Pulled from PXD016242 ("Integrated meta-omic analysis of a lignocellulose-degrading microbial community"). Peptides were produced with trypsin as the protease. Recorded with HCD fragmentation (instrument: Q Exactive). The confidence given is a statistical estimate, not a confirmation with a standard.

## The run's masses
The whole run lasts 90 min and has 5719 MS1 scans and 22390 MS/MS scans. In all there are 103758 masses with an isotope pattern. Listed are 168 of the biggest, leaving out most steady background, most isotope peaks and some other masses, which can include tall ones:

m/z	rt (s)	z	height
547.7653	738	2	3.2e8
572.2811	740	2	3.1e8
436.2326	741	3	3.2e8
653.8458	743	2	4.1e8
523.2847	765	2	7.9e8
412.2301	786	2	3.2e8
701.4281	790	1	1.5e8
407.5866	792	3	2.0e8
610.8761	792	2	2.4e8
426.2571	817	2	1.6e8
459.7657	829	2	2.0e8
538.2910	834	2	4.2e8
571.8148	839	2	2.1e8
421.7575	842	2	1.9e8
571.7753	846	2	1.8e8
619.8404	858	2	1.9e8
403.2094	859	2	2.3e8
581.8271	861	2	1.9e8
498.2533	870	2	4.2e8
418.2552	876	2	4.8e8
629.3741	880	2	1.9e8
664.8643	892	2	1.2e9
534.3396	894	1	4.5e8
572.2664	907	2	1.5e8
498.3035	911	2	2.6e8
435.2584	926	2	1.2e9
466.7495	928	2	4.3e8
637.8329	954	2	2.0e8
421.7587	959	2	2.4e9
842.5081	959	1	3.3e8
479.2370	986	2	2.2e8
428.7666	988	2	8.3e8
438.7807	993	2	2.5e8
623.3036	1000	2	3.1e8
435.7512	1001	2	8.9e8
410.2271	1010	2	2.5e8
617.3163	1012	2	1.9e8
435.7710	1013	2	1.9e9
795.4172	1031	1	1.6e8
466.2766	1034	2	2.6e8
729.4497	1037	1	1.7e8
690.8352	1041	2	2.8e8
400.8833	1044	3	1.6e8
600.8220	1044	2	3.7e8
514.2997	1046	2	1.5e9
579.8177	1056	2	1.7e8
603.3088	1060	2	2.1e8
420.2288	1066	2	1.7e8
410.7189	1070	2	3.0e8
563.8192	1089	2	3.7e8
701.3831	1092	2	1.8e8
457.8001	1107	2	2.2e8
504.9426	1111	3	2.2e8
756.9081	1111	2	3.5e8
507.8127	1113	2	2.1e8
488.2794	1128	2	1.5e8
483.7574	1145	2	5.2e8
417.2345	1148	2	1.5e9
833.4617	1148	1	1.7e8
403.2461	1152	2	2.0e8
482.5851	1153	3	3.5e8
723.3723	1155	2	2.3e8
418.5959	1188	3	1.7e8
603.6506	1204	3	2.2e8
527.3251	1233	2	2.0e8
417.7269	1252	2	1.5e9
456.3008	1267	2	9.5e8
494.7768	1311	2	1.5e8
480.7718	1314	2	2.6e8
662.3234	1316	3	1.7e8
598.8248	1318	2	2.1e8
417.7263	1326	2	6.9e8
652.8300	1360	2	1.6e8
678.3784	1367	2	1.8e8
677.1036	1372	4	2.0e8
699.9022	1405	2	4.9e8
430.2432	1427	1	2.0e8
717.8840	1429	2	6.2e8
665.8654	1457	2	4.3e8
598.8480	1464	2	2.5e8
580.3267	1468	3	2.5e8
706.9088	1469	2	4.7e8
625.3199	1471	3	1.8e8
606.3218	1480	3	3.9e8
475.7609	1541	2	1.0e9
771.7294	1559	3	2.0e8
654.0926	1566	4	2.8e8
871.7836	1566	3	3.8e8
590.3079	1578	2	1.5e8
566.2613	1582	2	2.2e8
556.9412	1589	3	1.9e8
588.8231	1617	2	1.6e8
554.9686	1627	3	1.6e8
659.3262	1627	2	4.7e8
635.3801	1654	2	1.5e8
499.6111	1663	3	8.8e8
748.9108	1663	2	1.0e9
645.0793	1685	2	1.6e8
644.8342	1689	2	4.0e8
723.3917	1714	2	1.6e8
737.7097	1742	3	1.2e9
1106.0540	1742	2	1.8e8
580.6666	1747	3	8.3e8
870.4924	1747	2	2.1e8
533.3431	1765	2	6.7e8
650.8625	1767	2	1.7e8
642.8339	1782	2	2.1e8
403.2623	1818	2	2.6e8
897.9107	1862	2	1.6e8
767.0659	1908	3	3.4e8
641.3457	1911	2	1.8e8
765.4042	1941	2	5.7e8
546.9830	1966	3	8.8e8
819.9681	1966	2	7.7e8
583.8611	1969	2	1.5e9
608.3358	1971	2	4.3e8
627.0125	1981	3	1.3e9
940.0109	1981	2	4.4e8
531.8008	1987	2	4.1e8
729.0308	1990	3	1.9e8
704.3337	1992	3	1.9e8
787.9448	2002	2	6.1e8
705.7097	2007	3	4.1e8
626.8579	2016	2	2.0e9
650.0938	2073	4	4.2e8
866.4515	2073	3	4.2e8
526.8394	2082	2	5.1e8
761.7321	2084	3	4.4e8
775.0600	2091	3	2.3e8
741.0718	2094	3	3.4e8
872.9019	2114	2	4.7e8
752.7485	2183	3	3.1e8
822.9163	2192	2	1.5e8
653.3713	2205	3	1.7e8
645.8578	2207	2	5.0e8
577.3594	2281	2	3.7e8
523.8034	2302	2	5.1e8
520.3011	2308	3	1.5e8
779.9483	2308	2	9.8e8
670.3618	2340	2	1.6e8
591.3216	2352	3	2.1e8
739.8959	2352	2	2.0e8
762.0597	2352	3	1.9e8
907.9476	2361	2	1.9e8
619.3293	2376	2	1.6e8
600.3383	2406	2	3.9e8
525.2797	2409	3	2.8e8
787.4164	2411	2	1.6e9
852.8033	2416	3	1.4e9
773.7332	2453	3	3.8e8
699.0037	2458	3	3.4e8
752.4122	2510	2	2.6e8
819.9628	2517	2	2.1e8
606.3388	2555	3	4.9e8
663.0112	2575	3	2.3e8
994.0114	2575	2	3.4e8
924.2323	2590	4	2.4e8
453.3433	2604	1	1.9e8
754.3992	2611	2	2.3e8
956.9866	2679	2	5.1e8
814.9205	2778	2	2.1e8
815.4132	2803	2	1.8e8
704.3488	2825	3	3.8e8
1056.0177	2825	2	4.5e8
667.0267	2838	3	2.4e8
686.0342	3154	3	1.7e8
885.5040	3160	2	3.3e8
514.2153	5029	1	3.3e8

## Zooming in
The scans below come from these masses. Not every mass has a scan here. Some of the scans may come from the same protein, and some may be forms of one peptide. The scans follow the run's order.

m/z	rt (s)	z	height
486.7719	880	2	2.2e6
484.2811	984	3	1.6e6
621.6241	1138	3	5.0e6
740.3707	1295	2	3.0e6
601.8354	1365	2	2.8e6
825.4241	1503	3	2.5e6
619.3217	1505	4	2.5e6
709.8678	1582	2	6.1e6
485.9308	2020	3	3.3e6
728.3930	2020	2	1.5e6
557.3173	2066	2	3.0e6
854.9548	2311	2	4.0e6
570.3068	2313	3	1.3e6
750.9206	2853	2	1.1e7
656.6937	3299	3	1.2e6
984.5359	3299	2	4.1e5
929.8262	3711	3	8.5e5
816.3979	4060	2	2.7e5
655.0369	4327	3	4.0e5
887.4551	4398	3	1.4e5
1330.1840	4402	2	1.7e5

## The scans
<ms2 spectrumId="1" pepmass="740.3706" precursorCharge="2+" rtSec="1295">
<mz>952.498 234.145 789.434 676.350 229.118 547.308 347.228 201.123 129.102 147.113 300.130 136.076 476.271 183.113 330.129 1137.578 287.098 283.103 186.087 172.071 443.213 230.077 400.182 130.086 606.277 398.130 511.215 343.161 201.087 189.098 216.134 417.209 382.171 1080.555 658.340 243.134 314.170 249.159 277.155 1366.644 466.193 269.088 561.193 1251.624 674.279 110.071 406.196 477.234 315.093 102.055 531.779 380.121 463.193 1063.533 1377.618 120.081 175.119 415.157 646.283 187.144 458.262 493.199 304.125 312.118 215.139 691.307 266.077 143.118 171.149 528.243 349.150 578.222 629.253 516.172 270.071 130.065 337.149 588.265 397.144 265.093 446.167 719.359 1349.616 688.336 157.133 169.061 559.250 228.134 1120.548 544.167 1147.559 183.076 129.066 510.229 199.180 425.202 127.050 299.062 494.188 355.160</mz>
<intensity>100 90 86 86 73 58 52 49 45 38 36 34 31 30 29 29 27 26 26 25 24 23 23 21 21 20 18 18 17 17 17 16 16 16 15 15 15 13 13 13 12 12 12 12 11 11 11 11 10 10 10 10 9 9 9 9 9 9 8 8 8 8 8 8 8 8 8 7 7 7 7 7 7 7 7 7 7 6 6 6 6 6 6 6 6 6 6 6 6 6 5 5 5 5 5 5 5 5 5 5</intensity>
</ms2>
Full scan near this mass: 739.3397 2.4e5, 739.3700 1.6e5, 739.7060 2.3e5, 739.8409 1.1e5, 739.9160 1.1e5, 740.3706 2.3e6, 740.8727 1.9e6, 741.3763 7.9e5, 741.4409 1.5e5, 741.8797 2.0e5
What each peak is: {"147.11": "y1 +K", "234.15": "y2 +S", "347.23": "y3 +I", "476.27": "y4 +E", "547.31": "y5 +A", "676.35": "y6 +E", "789.43": "y7 +I", "952.50": "y8 +Y", "1080.56": "y9 +Q", "1137.58": "y10 +G", "1251.62": "y11 +N", "1366.64": "y12 +D", "229.12": "b2 +LD", "343.16": "b3 +N", "400.18": "b4 +G", "528.24": "b5 +Q", "691.31": "b6 +Y", "129.10": "y1-H2O", "130.09": "y1-NH3", "216.13": "y2-H2O", "458.26": "y4-H2O", "658.34": "y6-H2O", "1063.53": "y9-NH3", "531.78": "y9-H2O++", "1120.55": "y10-NH3", "1349.62": "y12-NH3", "382.17": "b4-H2O", "510.23": "b5-H2O", "511.22": "b5-NH3", "674.28": "b6-NH3", "201.12": "a2", "172.07": "internal NG", "183.08": "internal EA-H2O", "186.09": "internal GQ", "201.09": "internal EA", "215.14": "internal IE-CO", "230.08": "internal DN", "243.13": "internal IE", "249.16": "internal YI-CO", "277.16": "internal YI", "287.10": "internal DNG", "300.13": "internal NGQ", "312.12": "internal EAE-H2O", "314.17": "internal IEA", "330.13": "internal EAE", "349.15": "internal GQY", "406.20": "internal YIE", "415.16": "internal DNGQ", "443.21": "internal IEAE", "463.19": "internal NGQY", "477.23": "internal YIEA", "102.06": "immonium E", "136.08": "immonium Y"}
Likeliest peptide: LDNGQYIEAEISK (99%)
From: Sulfate ABC transporter, ATPase subunit (Cthe_2534, A3DIF7, Acetivibrio thermocellus)

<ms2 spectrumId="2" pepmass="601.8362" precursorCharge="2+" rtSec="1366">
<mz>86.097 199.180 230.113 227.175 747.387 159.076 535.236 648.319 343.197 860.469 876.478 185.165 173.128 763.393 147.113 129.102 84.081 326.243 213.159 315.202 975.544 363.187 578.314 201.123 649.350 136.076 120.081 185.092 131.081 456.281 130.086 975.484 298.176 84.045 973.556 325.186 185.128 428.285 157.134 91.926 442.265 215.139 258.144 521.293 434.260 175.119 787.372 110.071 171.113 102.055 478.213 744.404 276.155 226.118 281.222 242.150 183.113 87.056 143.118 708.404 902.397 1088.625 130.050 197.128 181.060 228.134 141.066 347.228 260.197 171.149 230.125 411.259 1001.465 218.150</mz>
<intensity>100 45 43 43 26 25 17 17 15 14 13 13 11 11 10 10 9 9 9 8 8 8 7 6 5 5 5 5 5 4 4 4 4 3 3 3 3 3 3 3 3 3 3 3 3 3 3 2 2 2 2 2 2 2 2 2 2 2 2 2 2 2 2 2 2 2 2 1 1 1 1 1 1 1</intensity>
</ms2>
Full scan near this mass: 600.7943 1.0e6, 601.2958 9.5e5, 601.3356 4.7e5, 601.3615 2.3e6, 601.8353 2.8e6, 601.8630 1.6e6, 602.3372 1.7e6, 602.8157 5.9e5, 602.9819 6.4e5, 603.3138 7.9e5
What each peak is: {"147.11": "y1 +K", "276.16": "y2 +E", "363.19": "y3 +S", "478.21": "y4 +D", "535.24": "y5 +G", "648.32": "y6 +I", "747.39": "y7 +V", "860.47": "y8 +I", "973.56": "y9 +L", "159.08": "b2 +TG", "230.11": "b3 +A", "343.20": "b4 +L", "456.28": "b5 +I", "129.10": "y1-H2O", "130.09": "y1-NH3", "258.14": "y2-H2O", "141.07": "b2-H2O", "325.19": "b4-H2O", "131.08": "a2", "315.20": "a4", "428.29": "a5", "143.12": "internal IG-CO", "157.13": "internal AL-CO", "171.11": "internal IG", "185.13": "internal AL", "185.17": "internal IV-CO", "199.18": "internal LI-CO", "213.16": "internal IV", "227.18": "internal LI", "242.15": "internal GAL", "326.24": "internal LIV", "84.05": "immonium E-H2O", "84.08": "immonium K-NH3", "86.10": "immonium L/I", "102.06": "immonium E"}
Likeliest peptide: TGALIVIGDSEK (99%)
From: DNA integrity scanning protein DisA (disA, A3DGC7, Acetivibrio thermocellus)

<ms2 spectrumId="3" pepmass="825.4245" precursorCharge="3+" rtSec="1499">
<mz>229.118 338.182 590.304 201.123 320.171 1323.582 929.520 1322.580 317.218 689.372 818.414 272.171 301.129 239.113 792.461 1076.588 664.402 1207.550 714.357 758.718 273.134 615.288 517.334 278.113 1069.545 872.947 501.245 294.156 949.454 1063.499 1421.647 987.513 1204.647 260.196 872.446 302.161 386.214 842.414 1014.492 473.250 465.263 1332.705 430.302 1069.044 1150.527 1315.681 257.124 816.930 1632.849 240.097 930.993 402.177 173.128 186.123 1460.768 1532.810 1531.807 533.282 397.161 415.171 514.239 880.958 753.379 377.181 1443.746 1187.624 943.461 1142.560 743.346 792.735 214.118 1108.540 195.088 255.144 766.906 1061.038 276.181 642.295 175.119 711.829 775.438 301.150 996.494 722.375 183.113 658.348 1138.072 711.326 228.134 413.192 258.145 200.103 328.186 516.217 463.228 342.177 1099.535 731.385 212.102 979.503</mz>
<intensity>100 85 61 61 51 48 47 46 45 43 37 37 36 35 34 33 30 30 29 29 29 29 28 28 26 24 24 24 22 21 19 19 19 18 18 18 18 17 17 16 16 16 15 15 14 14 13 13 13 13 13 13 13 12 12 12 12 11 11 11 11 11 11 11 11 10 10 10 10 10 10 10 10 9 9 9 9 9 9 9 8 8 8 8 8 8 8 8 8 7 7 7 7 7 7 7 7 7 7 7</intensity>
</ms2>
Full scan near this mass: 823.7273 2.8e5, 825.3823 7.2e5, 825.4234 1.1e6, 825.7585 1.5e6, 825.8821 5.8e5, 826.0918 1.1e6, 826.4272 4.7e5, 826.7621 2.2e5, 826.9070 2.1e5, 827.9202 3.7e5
What each peak is: {"260.20": "y2 +LK", "317.22": "y3 +G", "430.30": "y4 +L", "517.33": "y5 +S", "664.40": "y6 +F", "792.46": "y7 +Q", "929.52": "y8 +H", "465.26": "y8++", "1076.59": "y9 +F", "1204.65": "y10 +Q", "1332.71": "y11 +Q", "1460.77": "y12 +Q", "1531.81": "y13 +A", "1632.85": "y14 +T", "816.93": "y14++", "880.96": "y15++ +Q", "987.51": "y17++ +NV", "1069.04": "y18++ +Y", "758.72": "y19+++ +H", "201.12": "b2 +VT", "338.18": "b3 +H", "501.25": "b4 +Y", "615.29": "b5 +N", "714.36": "b6 +V", "842.41": "b7 +Q", "943.46": "b8 +T", "1014.49": "b9 +A", "1142.56": "b10 +Q", "775.44": "y7-NH3", "1187.62": "y10-NH3", "1315.68": "y11-NH3", "658.35": "y11-NH3++", "1443.75": "y12-NH3", "722.38": "y12-NH3++", "872.45": "y15-NH3++", "183.11": "b2-H2O", "320.17": "b3-H2O", "463.23": "b8-H2O++", "996.49": "b9-H2O", "173.13": "a2", "473.25": "a4", "186.12": "internal NV-CO", "200.10": "internal AQ", "214.12": "internal NV", "228.13": "internal VQ", "239.11": "internal TH", "257.12": "internal QQ", "258.15": "internal SLG", "273.13": "internal HY-CO", "278.11": "internal YN", "301.13": "internal HY", "301.15": "internal QTA", "342.18": "internal NVQ", "377.18": "internal YNV", "402.18": "internal THY", "413.19": "internal QFH", "415.17": "internal HYN", "514.24": "internal HYNV", "516.22": "internal THYN", "872.95": "y15-NH3++ isotope", "1069.55": "y18++ isotope", "1532.81": "y13 isotope"}
Likeliest peptide: VTHYNVQTAQQQFHQFSLGLK (99%)
From: DNA sulfur modification protein DndB (Cthe_1151, A3DEK4, Acetivibrio thermocellus)

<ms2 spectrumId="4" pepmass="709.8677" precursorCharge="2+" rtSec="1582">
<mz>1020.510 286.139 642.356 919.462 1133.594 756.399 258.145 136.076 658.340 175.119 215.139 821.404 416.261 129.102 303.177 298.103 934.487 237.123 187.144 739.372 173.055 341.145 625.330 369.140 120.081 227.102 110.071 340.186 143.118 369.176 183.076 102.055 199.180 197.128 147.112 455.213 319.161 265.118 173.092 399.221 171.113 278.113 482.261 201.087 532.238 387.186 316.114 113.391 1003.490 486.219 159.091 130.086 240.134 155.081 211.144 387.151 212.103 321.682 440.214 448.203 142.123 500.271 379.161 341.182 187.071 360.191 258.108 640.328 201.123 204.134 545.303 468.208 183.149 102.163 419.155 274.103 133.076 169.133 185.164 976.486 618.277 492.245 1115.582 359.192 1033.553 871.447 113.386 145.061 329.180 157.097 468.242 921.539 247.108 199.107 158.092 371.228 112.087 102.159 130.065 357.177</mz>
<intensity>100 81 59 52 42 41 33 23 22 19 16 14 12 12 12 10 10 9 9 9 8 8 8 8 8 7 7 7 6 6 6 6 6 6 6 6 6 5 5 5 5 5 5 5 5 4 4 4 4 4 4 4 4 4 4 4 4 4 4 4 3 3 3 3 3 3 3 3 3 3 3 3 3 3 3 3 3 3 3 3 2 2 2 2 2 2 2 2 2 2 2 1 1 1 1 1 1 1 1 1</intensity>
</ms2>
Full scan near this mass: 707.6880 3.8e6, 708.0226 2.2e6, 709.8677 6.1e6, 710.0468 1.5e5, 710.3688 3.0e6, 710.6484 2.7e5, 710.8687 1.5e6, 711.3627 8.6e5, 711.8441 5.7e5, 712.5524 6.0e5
What each peak is: {"175.12": "y1 +R", "303.18": "y2 +Q", "416.26": "y3 +I", "545.30": "y4 +E", "642.36": "y5 +P", "756.40": "y6 +N", "919.46": "y7 +Y", "1020.51": "y8 +T", "1133.59": "y9 +I", "173.06": "b2 +DG", "286.14": "b3 +I", "399.22": "b4 +I", "500.27": "b5 +T", "158.09": "y1-NH3", "625.33": "y5-NH3", "739.37": "y6-NH3", "1115.58": "y9-H2O", "482.26": "b5-H2O", "145.06": "a2", "258.15": "a3", "371.23": "a4", "143.12": "internal GI-CO", "171.11": "internal GI", "187.14": "internal IT-CO", "197.13": "internal IT-H2O", "199.11": "internal PE-CO", "212.10": "internal NP", "215.14": "internal IT", "227.10": "internal PE", "237.12": "internal TY-CO", "247.11": "internal TY-H2O", "265.12": "internal TY", "278.11": "internal YN", "340.19": "internal PEI", "341.15": "internal NPE", "379.16": "internal TYN", "468.24": "internal PEIQ", "492.25": "internal ITYN", "102.06": "immonium E", "112.09": "immonium R-NH3", "136.08": "immonium Y"}
Likeliest peptide: DGIITYNPEIQR (99%)
From: DNA sulfur modification protein DndB (Cthe_1151, A3DEK4, Acetivibrio thermocellus)
Probable second peptide in the scan: EADAVIYPLEDGK (2+), giving y1 147.11, b2 201.09, y2 204.13, b3 316.11, y3 319.16, b4 387.15, y4 448.20, b5 486.22, y6 658.34, y7 821.40, y8 934.49, y9 1033.55

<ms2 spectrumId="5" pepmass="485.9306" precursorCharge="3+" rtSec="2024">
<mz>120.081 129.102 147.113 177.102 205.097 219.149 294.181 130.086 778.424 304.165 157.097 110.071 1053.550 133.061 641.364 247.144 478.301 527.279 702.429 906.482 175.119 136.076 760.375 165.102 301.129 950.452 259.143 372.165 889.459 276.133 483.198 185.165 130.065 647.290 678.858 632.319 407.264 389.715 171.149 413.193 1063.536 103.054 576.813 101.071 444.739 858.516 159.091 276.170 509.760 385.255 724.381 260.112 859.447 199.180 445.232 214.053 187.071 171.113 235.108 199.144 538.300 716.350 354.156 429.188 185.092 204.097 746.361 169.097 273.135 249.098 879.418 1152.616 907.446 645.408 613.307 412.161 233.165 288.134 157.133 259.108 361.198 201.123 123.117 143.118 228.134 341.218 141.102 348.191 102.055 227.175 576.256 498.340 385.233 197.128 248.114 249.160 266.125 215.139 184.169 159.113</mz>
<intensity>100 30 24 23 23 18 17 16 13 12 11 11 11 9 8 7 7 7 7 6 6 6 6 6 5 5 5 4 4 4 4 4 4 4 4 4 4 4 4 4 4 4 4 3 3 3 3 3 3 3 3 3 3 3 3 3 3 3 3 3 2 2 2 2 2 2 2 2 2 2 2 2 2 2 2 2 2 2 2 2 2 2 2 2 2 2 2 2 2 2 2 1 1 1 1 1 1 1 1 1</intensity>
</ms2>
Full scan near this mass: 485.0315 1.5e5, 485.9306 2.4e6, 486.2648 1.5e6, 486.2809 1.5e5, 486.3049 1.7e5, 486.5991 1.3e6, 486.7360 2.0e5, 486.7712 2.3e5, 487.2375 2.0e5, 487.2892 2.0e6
What each peak is: {"147.11": "y1 +K", "294.18": "y2 +F", "407.26": "y3 +L", "478.30": "y4 +A", "641.36": "y5 +Y", "778.42": "y6 +H", "389.72": "y6++", "906.48": "y7 +Q", "1053.55": "y8 +F", "527.28": "y8++", "1152.62": "y9 +V", "576.81": "y9++", "678.86": "y11++ +GF", "157.10": "b2 +VG", "304.17": "b3 +F", "130.09": "y1-NH3", "889.46": "y7-NH3", "445.23": "y7-NH3++", "129.10": "a2", "276.17": "a3", "177.10": "internal GF-CO", "205.10": "internal GF", "219.15": "internal FV-CO", "235.11": "internal YA", "247.14": "internal FV", "266.13": "internal QH", "273.14": "internal HY-CO", "276.13": "internal FQ", "301.13": "internal HY", "348.19": "internal YAL", "372.17": "internal HYA", "413.19": "internal FQH", "429.19": "internal QHY", "576.26": "internal FQHY", "101.07": "immonium Q", "110.07": "immonium H", "120.08": "immonium F", "136.08": "immonium Y"}
Likeliest peptide: VGFVFQHYALFK (99%)
From: Sulfate ABC transporter, ATPase subunit (Cthe_2534, A3DIF7, Acetivibrio thermocellus)

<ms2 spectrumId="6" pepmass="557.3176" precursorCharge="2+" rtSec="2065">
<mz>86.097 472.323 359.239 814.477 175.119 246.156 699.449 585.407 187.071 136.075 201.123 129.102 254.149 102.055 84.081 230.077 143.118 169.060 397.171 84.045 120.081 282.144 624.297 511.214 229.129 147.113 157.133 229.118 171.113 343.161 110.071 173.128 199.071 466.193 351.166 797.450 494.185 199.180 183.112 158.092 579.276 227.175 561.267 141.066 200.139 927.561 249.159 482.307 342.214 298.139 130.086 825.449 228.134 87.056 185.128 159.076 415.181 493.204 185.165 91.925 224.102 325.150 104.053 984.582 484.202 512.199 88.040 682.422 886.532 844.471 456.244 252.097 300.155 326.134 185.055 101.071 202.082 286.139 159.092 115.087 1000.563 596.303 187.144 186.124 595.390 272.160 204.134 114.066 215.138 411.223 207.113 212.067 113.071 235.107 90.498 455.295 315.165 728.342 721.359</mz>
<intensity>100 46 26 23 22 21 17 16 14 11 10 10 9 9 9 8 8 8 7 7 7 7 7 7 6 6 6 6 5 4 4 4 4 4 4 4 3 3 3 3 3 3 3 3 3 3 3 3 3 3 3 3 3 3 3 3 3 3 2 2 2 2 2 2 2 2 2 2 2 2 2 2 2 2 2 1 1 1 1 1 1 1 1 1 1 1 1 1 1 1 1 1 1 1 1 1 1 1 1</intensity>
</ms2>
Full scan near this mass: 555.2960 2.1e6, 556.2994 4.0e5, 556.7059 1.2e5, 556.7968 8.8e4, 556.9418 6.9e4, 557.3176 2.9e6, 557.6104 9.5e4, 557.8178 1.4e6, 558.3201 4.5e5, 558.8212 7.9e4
What each peak is: {"175.12": "y1 +R", "246.16": "y2 +A", "359.24": "y3 +L", "472.32": "y4 +L", "585.41": "y5 +I", "699.45": "y6 +N", "814.48": "y7 +D", "927.56": "y8 +L", "984.58": "y9 +G", "187.07": "b2 +EG", "300.16": "b3 +L", "415.18": "b4 +D", "158.09": "y1-NH3", "229.13": "y2-NH3", "342.21": "y3-NH3", "455.30": "y4-NH3", "682.42": "y6-NH3", "797.45": "y7-NH3", "169.06": "b2-H2O", "282.14": "b3-H2O", "397.17": "b4-H2O", "511.21": "b5-H2O", "512.20": "b5-NH3", "624.30": "b6-H2O", "102.06": "a1", "159.08": "a2", "272.16": "a3", "143.12": "internal GL-CO", "157.13": "internal LA-CO", "171.11": "internal GL", "185.13": "internal LA", "199.18": "internal IL-CO", "200.14": "internal NI-CO", "201.12": "internal LD-CO", "202.08": "internal DN-CO", "227.18": "internal IL", "228.13": "internal NI", "229.12": "internal LD", "230.08": "internal DN", "286.14": "internal GLD", "343.16": "internal LDN", "456.24": "internal LDNI", "84.05": "immonium E-H2O", "86.10": "immonium L/I", "87.06": "immonium N", "88.04": "immonium D"}
Likeliest peptide: EGLDNILLAR (99%)
From: DNA integrity scanning protein DisA (disA, A3DGC7, Acetivibrio thermocellus)

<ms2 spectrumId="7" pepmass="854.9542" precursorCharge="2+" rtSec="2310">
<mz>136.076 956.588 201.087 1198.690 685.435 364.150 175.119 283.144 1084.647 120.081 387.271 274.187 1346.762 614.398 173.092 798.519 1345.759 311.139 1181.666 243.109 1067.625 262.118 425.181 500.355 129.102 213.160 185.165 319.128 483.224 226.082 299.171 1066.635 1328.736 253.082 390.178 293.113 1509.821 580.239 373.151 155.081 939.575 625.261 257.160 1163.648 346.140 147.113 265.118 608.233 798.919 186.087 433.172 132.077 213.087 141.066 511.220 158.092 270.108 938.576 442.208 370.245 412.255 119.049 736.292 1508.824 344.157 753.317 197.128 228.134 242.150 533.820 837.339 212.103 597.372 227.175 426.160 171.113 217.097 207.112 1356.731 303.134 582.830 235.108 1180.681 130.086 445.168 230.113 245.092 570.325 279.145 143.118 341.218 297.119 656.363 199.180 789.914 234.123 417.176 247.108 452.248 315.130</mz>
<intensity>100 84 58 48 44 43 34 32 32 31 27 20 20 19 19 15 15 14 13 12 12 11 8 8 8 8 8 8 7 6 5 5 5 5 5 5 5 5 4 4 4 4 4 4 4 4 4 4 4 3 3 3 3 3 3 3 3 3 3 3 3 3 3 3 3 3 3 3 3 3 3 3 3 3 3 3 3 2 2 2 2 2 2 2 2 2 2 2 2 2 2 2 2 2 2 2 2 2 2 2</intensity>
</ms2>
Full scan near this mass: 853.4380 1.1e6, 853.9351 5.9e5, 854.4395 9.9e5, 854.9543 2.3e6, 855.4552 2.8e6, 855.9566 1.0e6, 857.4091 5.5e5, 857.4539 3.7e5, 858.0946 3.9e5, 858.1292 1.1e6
What each peak is: {"175.12": "y1 +R", "274.19": "y2 +V", "387.27": "y3 +I", "500.36": "y4 +I", "614.40": "y5 +N", "685.44": "y6 +A", "798.52": "y7 +L", "956.59": "y9 +TG", "1084.65": "y10 +Q", "1198.69": "y11 +N", "1345.76": "y12 +F", "1508.82": "y13 +Y", "201.09": "b2 +AE", "364.15": "b3 +Y", "511.22": "b4 +F", "625.26": "b5 +N", "753.32": "b6 +Q", "158.09": "y1-NH3", "257.16": "y2-NH3", "370.25": "y3-NH3", "597.37": "y5-NH3", "938.58": "y9-H2O", "1066.64": "y10-H2O", "1067.63": "y10-NH3", "533.82": "y10-H2O++", "1180.68": "y11-H2O", "1181.67": "y11-NH3", "1328.74": "y12-NH3", "346.14": "b3-H2O", "608.23": "b5-NH3", "736.29": "b6-NH3", "837.34": "b7-NH3", "173.09": "a2", "483.22": "a4", "143.12": "internal GL-CO", "171.11": "internal GL", "185.17": "internal IV-CO", "186.09": "internal AN", "199.18": "internal II-CO", "212.10": "internal QT-H2O", "213.16": "internal IV", "227.18": "internal II", "228.13": "internal NI", "230.11": "internal QT", "234.12": "internal FN-CO", "242.15": "internal GLA", "243.11": "internal NQ", "262.12": "internal FN", "265.12": "internal EY-CO", "283.14": "internal YF-CO", "293.11": "internal EY", "299.17": "internal LAN", "311.14": "internal YF", "341.22": "internal NII", "344.16": "internal NQT", "390.18": "internal FNQ", "412.26": "internal LANI", "425.18": "internal YFN", "120.08": "immonium F", "136.08": "immonium Y", "1346.76": "y12 isotope", "1509.82": "y13 isotope"}
Likeliest peptide: AEYFNQTGLANIIVR (99%)
From: DNA sulfur modification protein DndB (Cthe_1151, A3DEK4, Acetivibrio thermocellus)

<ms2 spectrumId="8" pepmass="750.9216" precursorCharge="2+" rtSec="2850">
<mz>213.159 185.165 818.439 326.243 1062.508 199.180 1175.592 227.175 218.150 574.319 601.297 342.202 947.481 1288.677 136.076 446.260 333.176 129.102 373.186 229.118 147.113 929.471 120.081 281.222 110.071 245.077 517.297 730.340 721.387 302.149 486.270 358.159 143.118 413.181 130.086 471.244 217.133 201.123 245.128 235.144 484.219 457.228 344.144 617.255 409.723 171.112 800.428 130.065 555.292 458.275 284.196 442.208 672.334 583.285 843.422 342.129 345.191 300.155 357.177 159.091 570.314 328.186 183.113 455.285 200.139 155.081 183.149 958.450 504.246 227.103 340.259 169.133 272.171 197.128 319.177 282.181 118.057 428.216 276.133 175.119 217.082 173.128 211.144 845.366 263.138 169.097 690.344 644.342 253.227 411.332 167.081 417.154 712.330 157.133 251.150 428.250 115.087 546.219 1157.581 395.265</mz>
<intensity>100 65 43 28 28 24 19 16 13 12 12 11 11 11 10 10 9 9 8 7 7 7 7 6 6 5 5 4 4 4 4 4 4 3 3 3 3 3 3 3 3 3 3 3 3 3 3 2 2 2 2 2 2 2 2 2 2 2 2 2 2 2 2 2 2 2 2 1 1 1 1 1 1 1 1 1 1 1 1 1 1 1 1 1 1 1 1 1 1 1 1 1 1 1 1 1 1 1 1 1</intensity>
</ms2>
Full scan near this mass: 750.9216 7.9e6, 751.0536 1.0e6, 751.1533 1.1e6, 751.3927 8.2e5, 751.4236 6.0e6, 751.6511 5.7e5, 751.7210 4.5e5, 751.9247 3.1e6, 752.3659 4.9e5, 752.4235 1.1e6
What each peak is: {"147.11": "y1 +K", "218.15": "y2 +A", "333.18": "y3 +D", "446.26": "y4 +L", "517.30": "y5 +A", "574.32": "y6 +G", "721.39": "y7 +F", "818.44": "y8 +P", "409.72": "y8++", "947.48": "y9 +E", "1062.51": "y10 +D", "1175.59": "y11 +L", "1288.68": "y12 +L", "213.16": "b2 +VL", "326.24": "b3 +L", "129.10": "y1-H2O", "130.09": "y1-NH3", "200.14": "y2-H2O", "201.12": "y2-NH3", "428.25": "y4-H2O", "800.43": "y8-H2O", "929.47": "y9-H2O", "1157.58": "y11-H2O", "185.17": "a2", "199.18": "internal LL-CO", "217.08": "internal DE-CO", "217.13": "internal PF-CO", "227.10": "internal EP", "227.18": "internal LL", "229.12": "internal LD", "245.08": "internal DE", "245.13": "internal PF", "276.13": "internal FGA", "300.16": "internal ALD", "302.15": "internal PFG", "340.26": "internal LLL", "342.13": "internal DEP", "342.20": "internal LLD", "357.18": "internal GALD", "358.16": "internal LDE", "373.19": "internal PFGA", "455.29": "internal LLLD", "471.24": "internal LLDE", "486.27": "internal PFGAL", "601.30": "internal PFGALD", "120.08": "immonium F"}
Likeliest peptide: VLLLDEPFGALDAK (99%)
From: Sulfate ABC transporter, ATPase subunit (Cthe_2534, A3DIF7, Acetivibrio thermocellus)

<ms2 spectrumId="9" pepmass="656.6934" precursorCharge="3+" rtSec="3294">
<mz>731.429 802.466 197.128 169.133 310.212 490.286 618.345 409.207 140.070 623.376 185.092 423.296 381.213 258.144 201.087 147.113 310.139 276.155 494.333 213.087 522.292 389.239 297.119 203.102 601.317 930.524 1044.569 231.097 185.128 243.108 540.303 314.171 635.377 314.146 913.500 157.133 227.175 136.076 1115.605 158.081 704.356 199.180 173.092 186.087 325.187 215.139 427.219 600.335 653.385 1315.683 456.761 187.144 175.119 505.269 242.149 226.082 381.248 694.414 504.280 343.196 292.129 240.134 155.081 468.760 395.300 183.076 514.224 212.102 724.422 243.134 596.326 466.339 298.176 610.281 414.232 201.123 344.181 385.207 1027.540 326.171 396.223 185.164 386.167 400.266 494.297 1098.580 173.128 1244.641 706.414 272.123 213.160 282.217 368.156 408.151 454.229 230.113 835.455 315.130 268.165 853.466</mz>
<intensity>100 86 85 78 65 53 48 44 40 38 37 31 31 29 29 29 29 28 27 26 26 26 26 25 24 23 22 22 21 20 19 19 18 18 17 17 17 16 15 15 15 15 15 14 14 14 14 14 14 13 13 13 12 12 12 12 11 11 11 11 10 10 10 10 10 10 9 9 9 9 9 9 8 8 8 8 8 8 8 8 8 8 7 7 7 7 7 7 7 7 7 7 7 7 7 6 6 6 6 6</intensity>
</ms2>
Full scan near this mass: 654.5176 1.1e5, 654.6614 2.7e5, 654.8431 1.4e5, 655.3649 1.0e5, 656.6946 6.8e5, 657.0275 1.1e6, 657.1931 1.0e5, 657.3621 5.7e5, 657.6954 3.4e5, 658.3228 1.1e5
What each peak is: {"147.11": "y1 +K", "276.16": "y2 +E", "389.24": "y3 +L", "490.29": "y4 +T", "618.35": "y5 +Q", "731.43": "y6 +L", "802.47": "y7 +A", "930.52": "y8 +Q", "1044.57": "y9 +N", "1115.61": "y10 +A", "1244.64": "y11 +E", "1315.68": "y12 +A", "231.10": "b2 +ET", "427.22": "b4 +PV", "540.30": "b5 +I", "653.39": "b6 +L", "724.42": "b7 +A", "853.47": "b8 +E", "258.14": "y2-H2O", "600.34": "y5-H2O", "601.32": "y5-NH3", "913.50": "y8-NH3", "456.76": "y8-H2O++", "1027.54": "y9-NH3", "1098.58": "y10-NH3", "213.09": "b2-H2O", "310.14": "b3-H2O", "409.21": "b4-H2O", "522.29": "b5-H2O", "635.38": "b6-H2O", "706.41": "b7-H2O", "835.46": "b8-H2O", "203.10": "a2", "157.13": "internal LA-CO", "169.13": "internal PV-CO", "173.09": "internal AE-CO", "183.08": "internal AE-H2O", "185.13": "internal LA", "185.16": "internal VI-CO", "186.09": "internal AN", "187.14": "internal TL-CO", "197.13": "internal PV", "199.18": "internal IL-CO", "201.09": "internal AE", "212.10": "internal QT-H2O", "213.16": "internal VI", "215.14": "internal TL", "227.18": "internal IL", "230.11": "internal QT", "242.15": "internal LQ", "243.11": "internal NQ", "243.13": "internal LE", "272.12": "internal AEA", "297.12": "internal EAN-H2O", "298.18": "internal TPV", "310.21": "internal PVI", "314.15": "internal ANQ", "314.17": "internal LAE", "315.13": "internal EAN", "325.19": "internal LQT-H2O", "326.17": "internal TLE-H2O", "343.20": "internal LQT", "344.18": "internal TLE", "385.21": "internal LAEA", "386.17": "internal AEAN", "414.23": "internal ALQT", "423.30": "internal PVIL", "494.33": "internal PVILA", "623.38": "internal PVILAE"}
Likeliest peptide: ETPVILAEANQALQTLEK (99%)
From: DNA integrity scanning protein DisA (disA, A3DGC7, Acetivibrio thermocellus)

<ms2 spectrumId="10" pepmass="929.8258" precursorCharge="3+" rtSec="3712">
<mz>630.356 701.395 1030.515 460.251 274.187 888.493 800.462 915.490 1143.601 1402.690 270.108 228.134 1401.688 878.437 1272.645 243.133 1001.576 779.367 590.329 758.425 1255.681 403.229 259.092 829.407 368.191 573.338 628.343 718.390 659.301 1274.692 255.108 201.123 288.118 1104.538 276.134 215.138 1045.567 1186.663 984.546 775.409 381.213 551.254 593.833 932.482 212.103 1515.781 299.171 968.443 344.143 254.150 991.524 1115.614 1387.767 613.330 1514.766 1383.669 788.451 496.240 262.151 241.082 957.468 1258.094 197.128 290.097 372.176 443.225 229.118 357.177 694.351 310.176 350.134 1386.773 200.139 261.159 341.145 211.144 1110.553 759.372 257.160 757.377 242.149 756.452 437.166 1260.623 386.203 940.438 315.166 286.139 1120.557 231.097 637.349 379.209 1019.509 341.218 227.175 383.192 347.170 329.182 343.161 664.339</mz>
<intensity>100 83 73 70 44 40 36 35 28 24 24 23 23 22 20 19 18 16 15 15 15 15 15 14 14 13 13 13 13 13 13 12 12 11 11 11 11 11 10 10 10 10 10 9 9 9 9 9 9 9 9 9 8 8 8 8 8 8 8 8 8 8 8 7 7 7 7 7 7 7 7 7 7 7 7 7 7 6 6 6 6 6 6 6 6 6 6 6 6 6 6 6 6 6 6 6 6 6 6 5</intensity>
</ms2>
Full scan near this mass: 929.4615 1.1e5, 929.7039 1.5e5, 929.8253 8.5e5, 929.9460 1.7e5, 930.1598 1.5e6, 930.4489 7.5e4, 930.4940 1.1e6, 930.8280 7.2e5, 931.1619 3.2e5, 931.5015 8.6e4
What each peak is: {"274.19": "y2 +VR", "403.23": "y3 +E", "460.25": "y4 +G", "573.34": "y5 +I", "630.36": "y6 +G", "701.40": "y7 +A", "800.46": "y8 +V", "915.49": "y9 +D", "1030.52": "y10 +D", "1143.60": "y11 +L", "1272.65": "y12 +E", "1401.69": "y13 +E", "1514.77": "y14 +I", "590.33": "b5", "718.39": "b6 +Q", "775.41": "b7 +G", "888.49": "b8 +I", "1001.58": "b9 +L", "1115.61": "b10 +N", "1186.66": "b11 +A", "593.83": "b11++", "637.35": "b12++ +S", "1386.77": "b13 +I", "257.16": "y2-NH3", "386.20": "y3-NH3", "443.23": "y4-NH3", "613.33": "y6-NH3", "1383.67": "y13-H2O", "984.55": "b9-NH3", "1255.68": "b12-H2O", "628.34": "b12-H2O++", "200.14": "internal NL-CO", "201.12": "internal SI", "215.14": "internal IE-CO", "227.18": "internal IL", "228.13": "internal NL", "229.12": "internal LD", "231.10": "internal EE-CO", "241.08": "internal EE-H2O", "242.15": "internal LQ", "243.13": "internal IE", "259.09": "internal EE", "286.14": "internal DVA", "299.17": "internal LQG", "315.17": "internal SNL", "341.22": "internal ILN", "343.16": "internal DVAG", "344.14": "internal LDD", "357.18": "internal GIGE", "372.18": "internal IEE", "1387.77": "b13 isotope", "1402.69": "y13 isotope", "1515.78": "y14 isotope"}
Likeliest peptide: KFSNLQGILNASIEELDDVAGIGEVR (99%)
From: DNA integrity scanning protein DisA (disA, A3DGC7, Acetivibrio thermocellus)

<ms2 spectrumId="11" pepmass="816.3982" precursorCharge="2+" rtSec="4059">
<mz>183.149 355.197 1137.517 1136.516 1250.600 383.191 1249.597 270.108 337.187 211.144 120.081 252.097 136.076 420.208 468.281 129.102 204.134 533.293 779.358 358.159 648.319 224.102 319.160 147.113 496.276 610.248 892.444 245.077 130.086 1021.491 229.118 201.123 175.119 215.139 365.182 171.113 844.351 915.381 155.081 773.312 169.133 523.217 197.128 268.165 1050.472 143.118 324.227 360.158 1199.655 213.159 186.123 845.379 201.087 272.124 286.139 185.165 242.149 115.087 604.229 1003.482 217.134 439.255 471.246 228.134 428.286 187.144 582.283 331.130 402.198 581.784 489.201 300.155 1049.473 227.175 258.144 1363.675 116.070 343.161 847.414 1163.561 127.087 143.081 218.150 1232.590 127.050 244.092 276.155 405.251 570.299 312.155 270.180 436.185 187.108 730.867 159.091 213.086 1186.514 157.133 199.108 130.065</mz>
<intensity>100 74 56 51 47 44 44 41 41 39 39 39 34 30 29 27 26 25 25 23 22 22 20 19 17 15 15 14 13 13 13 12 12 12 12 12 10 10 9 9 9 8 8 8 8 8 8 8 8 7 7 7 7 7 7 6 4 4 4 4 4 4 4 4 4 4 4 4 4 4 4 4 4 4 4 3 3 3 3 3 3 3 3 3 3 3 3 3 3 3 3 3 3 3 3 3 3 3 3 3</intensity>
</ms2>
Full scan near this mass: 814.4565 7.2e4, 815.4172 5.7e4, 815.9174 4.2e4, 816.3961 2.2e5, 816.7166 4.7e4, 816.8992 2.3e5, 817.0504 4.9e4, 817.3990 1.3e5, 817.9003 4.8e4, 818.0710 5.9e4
What each peak is: nothing assigned
Likeliest peptide: no peptide assigned

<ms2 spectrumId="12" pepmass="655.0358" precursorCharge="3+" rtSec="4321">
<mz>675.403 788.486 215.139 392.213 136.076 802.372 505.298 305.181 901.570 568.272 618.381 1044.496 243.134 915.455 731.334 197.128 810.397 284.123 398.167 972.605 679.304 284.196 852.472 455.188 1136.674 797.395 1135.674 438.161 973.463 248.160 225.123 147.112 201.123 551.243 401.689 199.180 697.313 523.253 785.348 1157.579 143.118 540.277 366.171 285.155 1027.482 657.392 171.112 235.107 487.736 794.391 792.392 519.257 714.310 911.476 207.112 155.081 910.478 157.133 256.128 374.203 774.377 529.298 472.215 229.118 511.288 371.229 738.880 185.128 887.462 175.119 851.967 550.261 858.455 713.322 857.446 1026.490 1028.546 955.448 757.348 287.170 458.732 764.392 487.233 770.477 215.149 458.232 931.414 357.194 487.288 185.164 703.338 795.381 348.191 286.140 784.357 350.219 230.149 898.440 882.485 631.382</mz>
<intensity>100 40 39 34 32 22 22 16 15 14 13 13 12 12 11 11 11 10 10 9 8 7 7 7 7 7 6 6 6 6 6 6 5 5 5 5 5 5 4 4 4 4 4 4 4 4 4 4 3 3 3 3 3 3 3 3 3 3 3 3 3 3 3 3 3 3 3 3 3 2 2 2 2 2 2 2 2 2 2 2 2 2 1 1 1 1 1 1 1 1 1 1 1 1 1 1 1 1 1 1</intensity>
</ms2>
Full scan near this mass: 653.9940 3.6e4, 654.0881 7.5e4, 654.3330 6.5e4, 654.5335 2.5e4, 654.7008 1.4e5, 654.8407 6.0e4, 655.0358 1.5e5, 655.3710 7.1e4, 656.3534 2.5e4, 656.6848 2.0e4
What each peak is: nothing assigned
Likeliest peptide: not identified

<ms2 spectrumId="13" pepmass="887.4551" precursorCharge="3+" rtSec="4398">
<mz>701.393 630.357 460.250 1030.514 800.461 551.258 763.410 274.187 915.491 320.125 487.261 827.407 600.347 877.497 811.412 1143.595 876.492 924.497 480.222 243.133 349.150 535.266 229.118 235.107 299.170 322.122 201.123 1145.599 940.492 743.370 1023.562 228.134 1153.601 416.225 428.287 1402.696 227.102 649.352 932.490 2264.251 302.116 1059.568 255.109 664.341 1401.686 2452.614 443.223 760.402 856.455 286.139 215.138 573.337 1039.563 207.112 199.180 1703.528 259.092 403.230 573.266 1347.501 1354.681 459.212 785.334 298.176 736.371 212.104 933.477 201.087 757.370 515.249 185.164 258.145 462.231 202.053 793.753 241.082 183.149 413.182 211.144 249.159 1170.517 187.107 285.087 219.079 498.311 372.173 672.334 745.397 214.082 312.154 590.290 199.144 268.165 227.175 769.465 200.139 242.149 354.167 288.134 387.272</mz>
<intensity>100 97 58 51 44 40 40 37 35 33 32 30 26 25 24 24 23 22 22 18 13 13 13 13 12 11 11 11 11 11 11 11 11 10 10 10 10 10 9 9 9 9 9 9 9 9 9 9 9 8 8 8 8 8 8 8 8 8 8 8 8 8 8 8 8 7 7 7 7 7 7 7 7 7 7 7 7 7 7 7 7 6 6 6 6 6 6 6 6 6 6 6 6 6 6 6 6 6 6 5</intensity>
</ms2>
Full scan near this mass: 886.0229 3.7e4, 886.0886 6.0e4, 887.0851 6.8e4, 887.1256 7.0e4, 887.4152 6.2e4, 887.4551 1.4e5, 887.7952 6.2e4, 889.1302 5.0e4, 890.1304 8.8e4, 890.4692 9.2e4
What each peak is: {"274.19": "y2 +VR", "403.23": "y3 +E", "460.25": "y4 +G", "573.34": "y5 +I", "630.36": "y6 +G", "701.39": "y7 +A", "800.46": "y8 +V", "915.49": "y9 +D", "1030.51": "y10 +D", "1143.60": "y11 +L", "1401.69": "y13 +EE", "235.11": "b2 +FS", "349.15": "b3 +N", "462.23": "b4 +L", "590.29": "b5 +Q", "760.40": "b7 +GI", "1145.60": "b11", "443.22": "y4-NH3", "573.27": "b5-NH3", "743.37": "b7-NH3", "856.46": "b8-NH3", "207.11": "a2", "199.18": "internal IL-CO", "200.14": "internal NL-CO", "201.12": "internal SI", "215.14": "internal IE-CO", "227.18": "internal IL", "228.13": "internal NL", "229.12": "internal LD", "241.08": "internal EE-H2O", "242.15": "internal LQ", "243.13": "internal IE", "259.09": "internal EE", "286.14": "internal DVA", "299.17": "internal LQG", "354.17": "internal IEE-H2O", "372.17": "internal IEE", "1402.70": "y13 isotope"}
Likeliest peptide: FSNLQGILNASIEELDDVAGIGEVR via the M+1 peak (85%) or FSNLQGILN(deam)ASIEELDDVAGIGEVR (15%)
From: DNA integrity scanning protein DisA (disA, A3DGC7, Acetivibrio thermocellus)

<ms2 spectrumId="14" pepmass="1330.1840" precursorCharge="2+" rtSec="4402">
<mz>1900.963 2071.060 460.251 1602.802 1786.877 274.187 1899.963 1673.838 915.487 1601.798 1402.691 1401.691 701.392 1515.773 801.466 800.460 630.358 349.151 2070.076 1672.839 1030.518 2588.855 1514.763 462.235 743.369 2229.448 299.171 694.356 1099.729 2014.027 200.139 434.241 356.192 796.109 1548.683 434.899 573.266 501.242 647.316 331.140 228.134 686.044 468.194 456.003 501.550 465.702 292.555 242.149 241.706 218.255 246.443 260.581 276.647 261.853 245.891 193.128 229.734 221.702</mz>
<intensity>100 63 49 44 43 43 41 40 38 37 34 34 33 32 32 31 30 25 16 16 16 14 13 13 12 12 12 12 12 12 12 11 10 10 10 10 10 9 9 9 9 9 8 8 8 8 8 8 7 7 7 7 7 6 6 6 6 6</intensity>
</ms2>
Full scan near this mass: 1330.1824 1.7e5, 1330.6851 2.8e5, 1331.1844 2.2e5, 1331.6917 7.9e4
Relative to scan 10, the neutral mass is about 128.10 Da lighter. The peaks in common include that scan's y4, y6, y7, y8, y9, y10, y13 and y14. Moved by the same mass: that scan's b5 to 462.24 (b4 here), b7 to 647.32 (b6 here).
What each peak is: {"274.19": "y2 +VR", "460.25": "y4 +GE", "630.36": "y6 +GI", "701.39": "y7 +A", "800.46": "y8 +V", "915.49": "y9 +D", "1030.52": "y10 +D", "1401.69": "y13 +EEL", "1514.76": "y14 +I", "1601.80": "y15 +S", "1672.84": "y16 +A", "1786.88": "y17 +N", "1899.96": "y18 +L", "2070.08": "y20 +GI", "349.15": "b3 +FSN", "462.24": "b4 +L", "647.32": "b6 +QG", "331.14": "b3-H2O", "573.27": "b5-NH3", "743.37": "b7-NH3", "434.24": "a4", "200.14": "internal NL-CO", "228.13": "internal NL", "242.15": "internal LQ", "299.17": "internal LQG", "356.19": "internal NLQ", "801.47": "y8 isotope", "1402.69": "y13 isotope", "1602.80": "y15 isotope"}
Likeliest peptide: FSNLQGILNASIEELDDVAGIGEVR (99%)
From: DNA integrity scanning protein DisA (disA, A3DGC7, Acetivibrio thermocellus)

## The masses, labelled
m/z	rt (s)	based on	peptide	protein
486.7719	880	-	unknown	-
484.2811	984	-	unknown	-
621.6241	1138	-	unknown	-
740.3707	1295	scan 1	LDNGQYIEAEISK	Sulfate ABC transporter, ATPase subunit (A3DIF7)
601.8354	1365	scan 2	TGALIVIGDSEK	disA
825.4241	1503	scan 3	VTHYNVQTAQQQFHQFSLGLK	DNA sulfur modification protein DndB (A3DEK4)
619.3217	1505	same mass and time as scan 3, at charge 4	VTHYNVQTAQQQFHQFSLGLK	DNA sulfur modification protein DndB (A3DEK4)
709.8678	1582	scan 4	DGIITYNPEIQR	DNA sulfur modification protein DndB (A3DEK4)
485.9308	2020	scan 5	VGFVFQHYALFK	Sulfate ABC transporter, ATPase subunit (A3DIF7)
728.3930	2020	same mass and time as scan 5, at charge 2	VGFVFQHYALFK	Sulfate ABC transporter, ATPase subunit (A3DIF7)
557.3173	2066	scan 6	EGLDNILLAR	disA
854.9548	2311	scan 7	AEYFNQTGLANIIVR	DNA sulfur modification protein DndB (A3DEK4)
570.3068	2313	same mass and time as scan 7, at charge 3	AEYFNQTGLANIIVR	DNA sulfur modification protein DndB (A3DEK4)
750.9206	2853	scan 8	VLLLDEPFGALDAK	Sulfate ABC transporter, ATPase subunit (A3DIF7)
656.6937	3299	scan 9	ETPVILAEANQALQTLEK	disA
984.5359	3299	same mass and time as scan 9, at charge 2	ETPVILAEANQALQTLEK	disA
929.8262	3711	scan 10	KFSNLQGILNASIEELDDVAGIGEVR	disA
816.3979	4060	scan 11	unknown	-
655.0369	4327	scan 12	unknown	-
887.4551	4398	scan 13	FSNLQGILNASIEELDDVAGIGEVR via the M+1 peak	disA
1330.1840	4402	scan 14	FSNLQGILNASIEELDDVAGIGEVR	disA

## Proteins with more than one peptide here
- Scans 1, 5 and 8: 3 peptides of Sulfate ABC transporter, ATPase subunit (Cthe_2534, A3DIF7, Acetivibrio thermocellus). These scans cover residues 76-87, 157-170 and 311-323 of its 354 residues.
- Scans 2, 6, 9, 10, 13 and 14: 5 peptides of DNA integrity scanning protein DisA (disA, A3DGC7, Acetivibrio thermocellus). These scans cover residues 27-48, 146-163 and 313-338 of its 360 residues.
- Scans 3, 4 and 7: 3 peptides of DNA sulfur modification protein DndB (Cthe_1151, A3DEK4, Acetivibrio thermocellus). These scans cover residues 32-43, 146-166 and 172-186 of its 355 residues.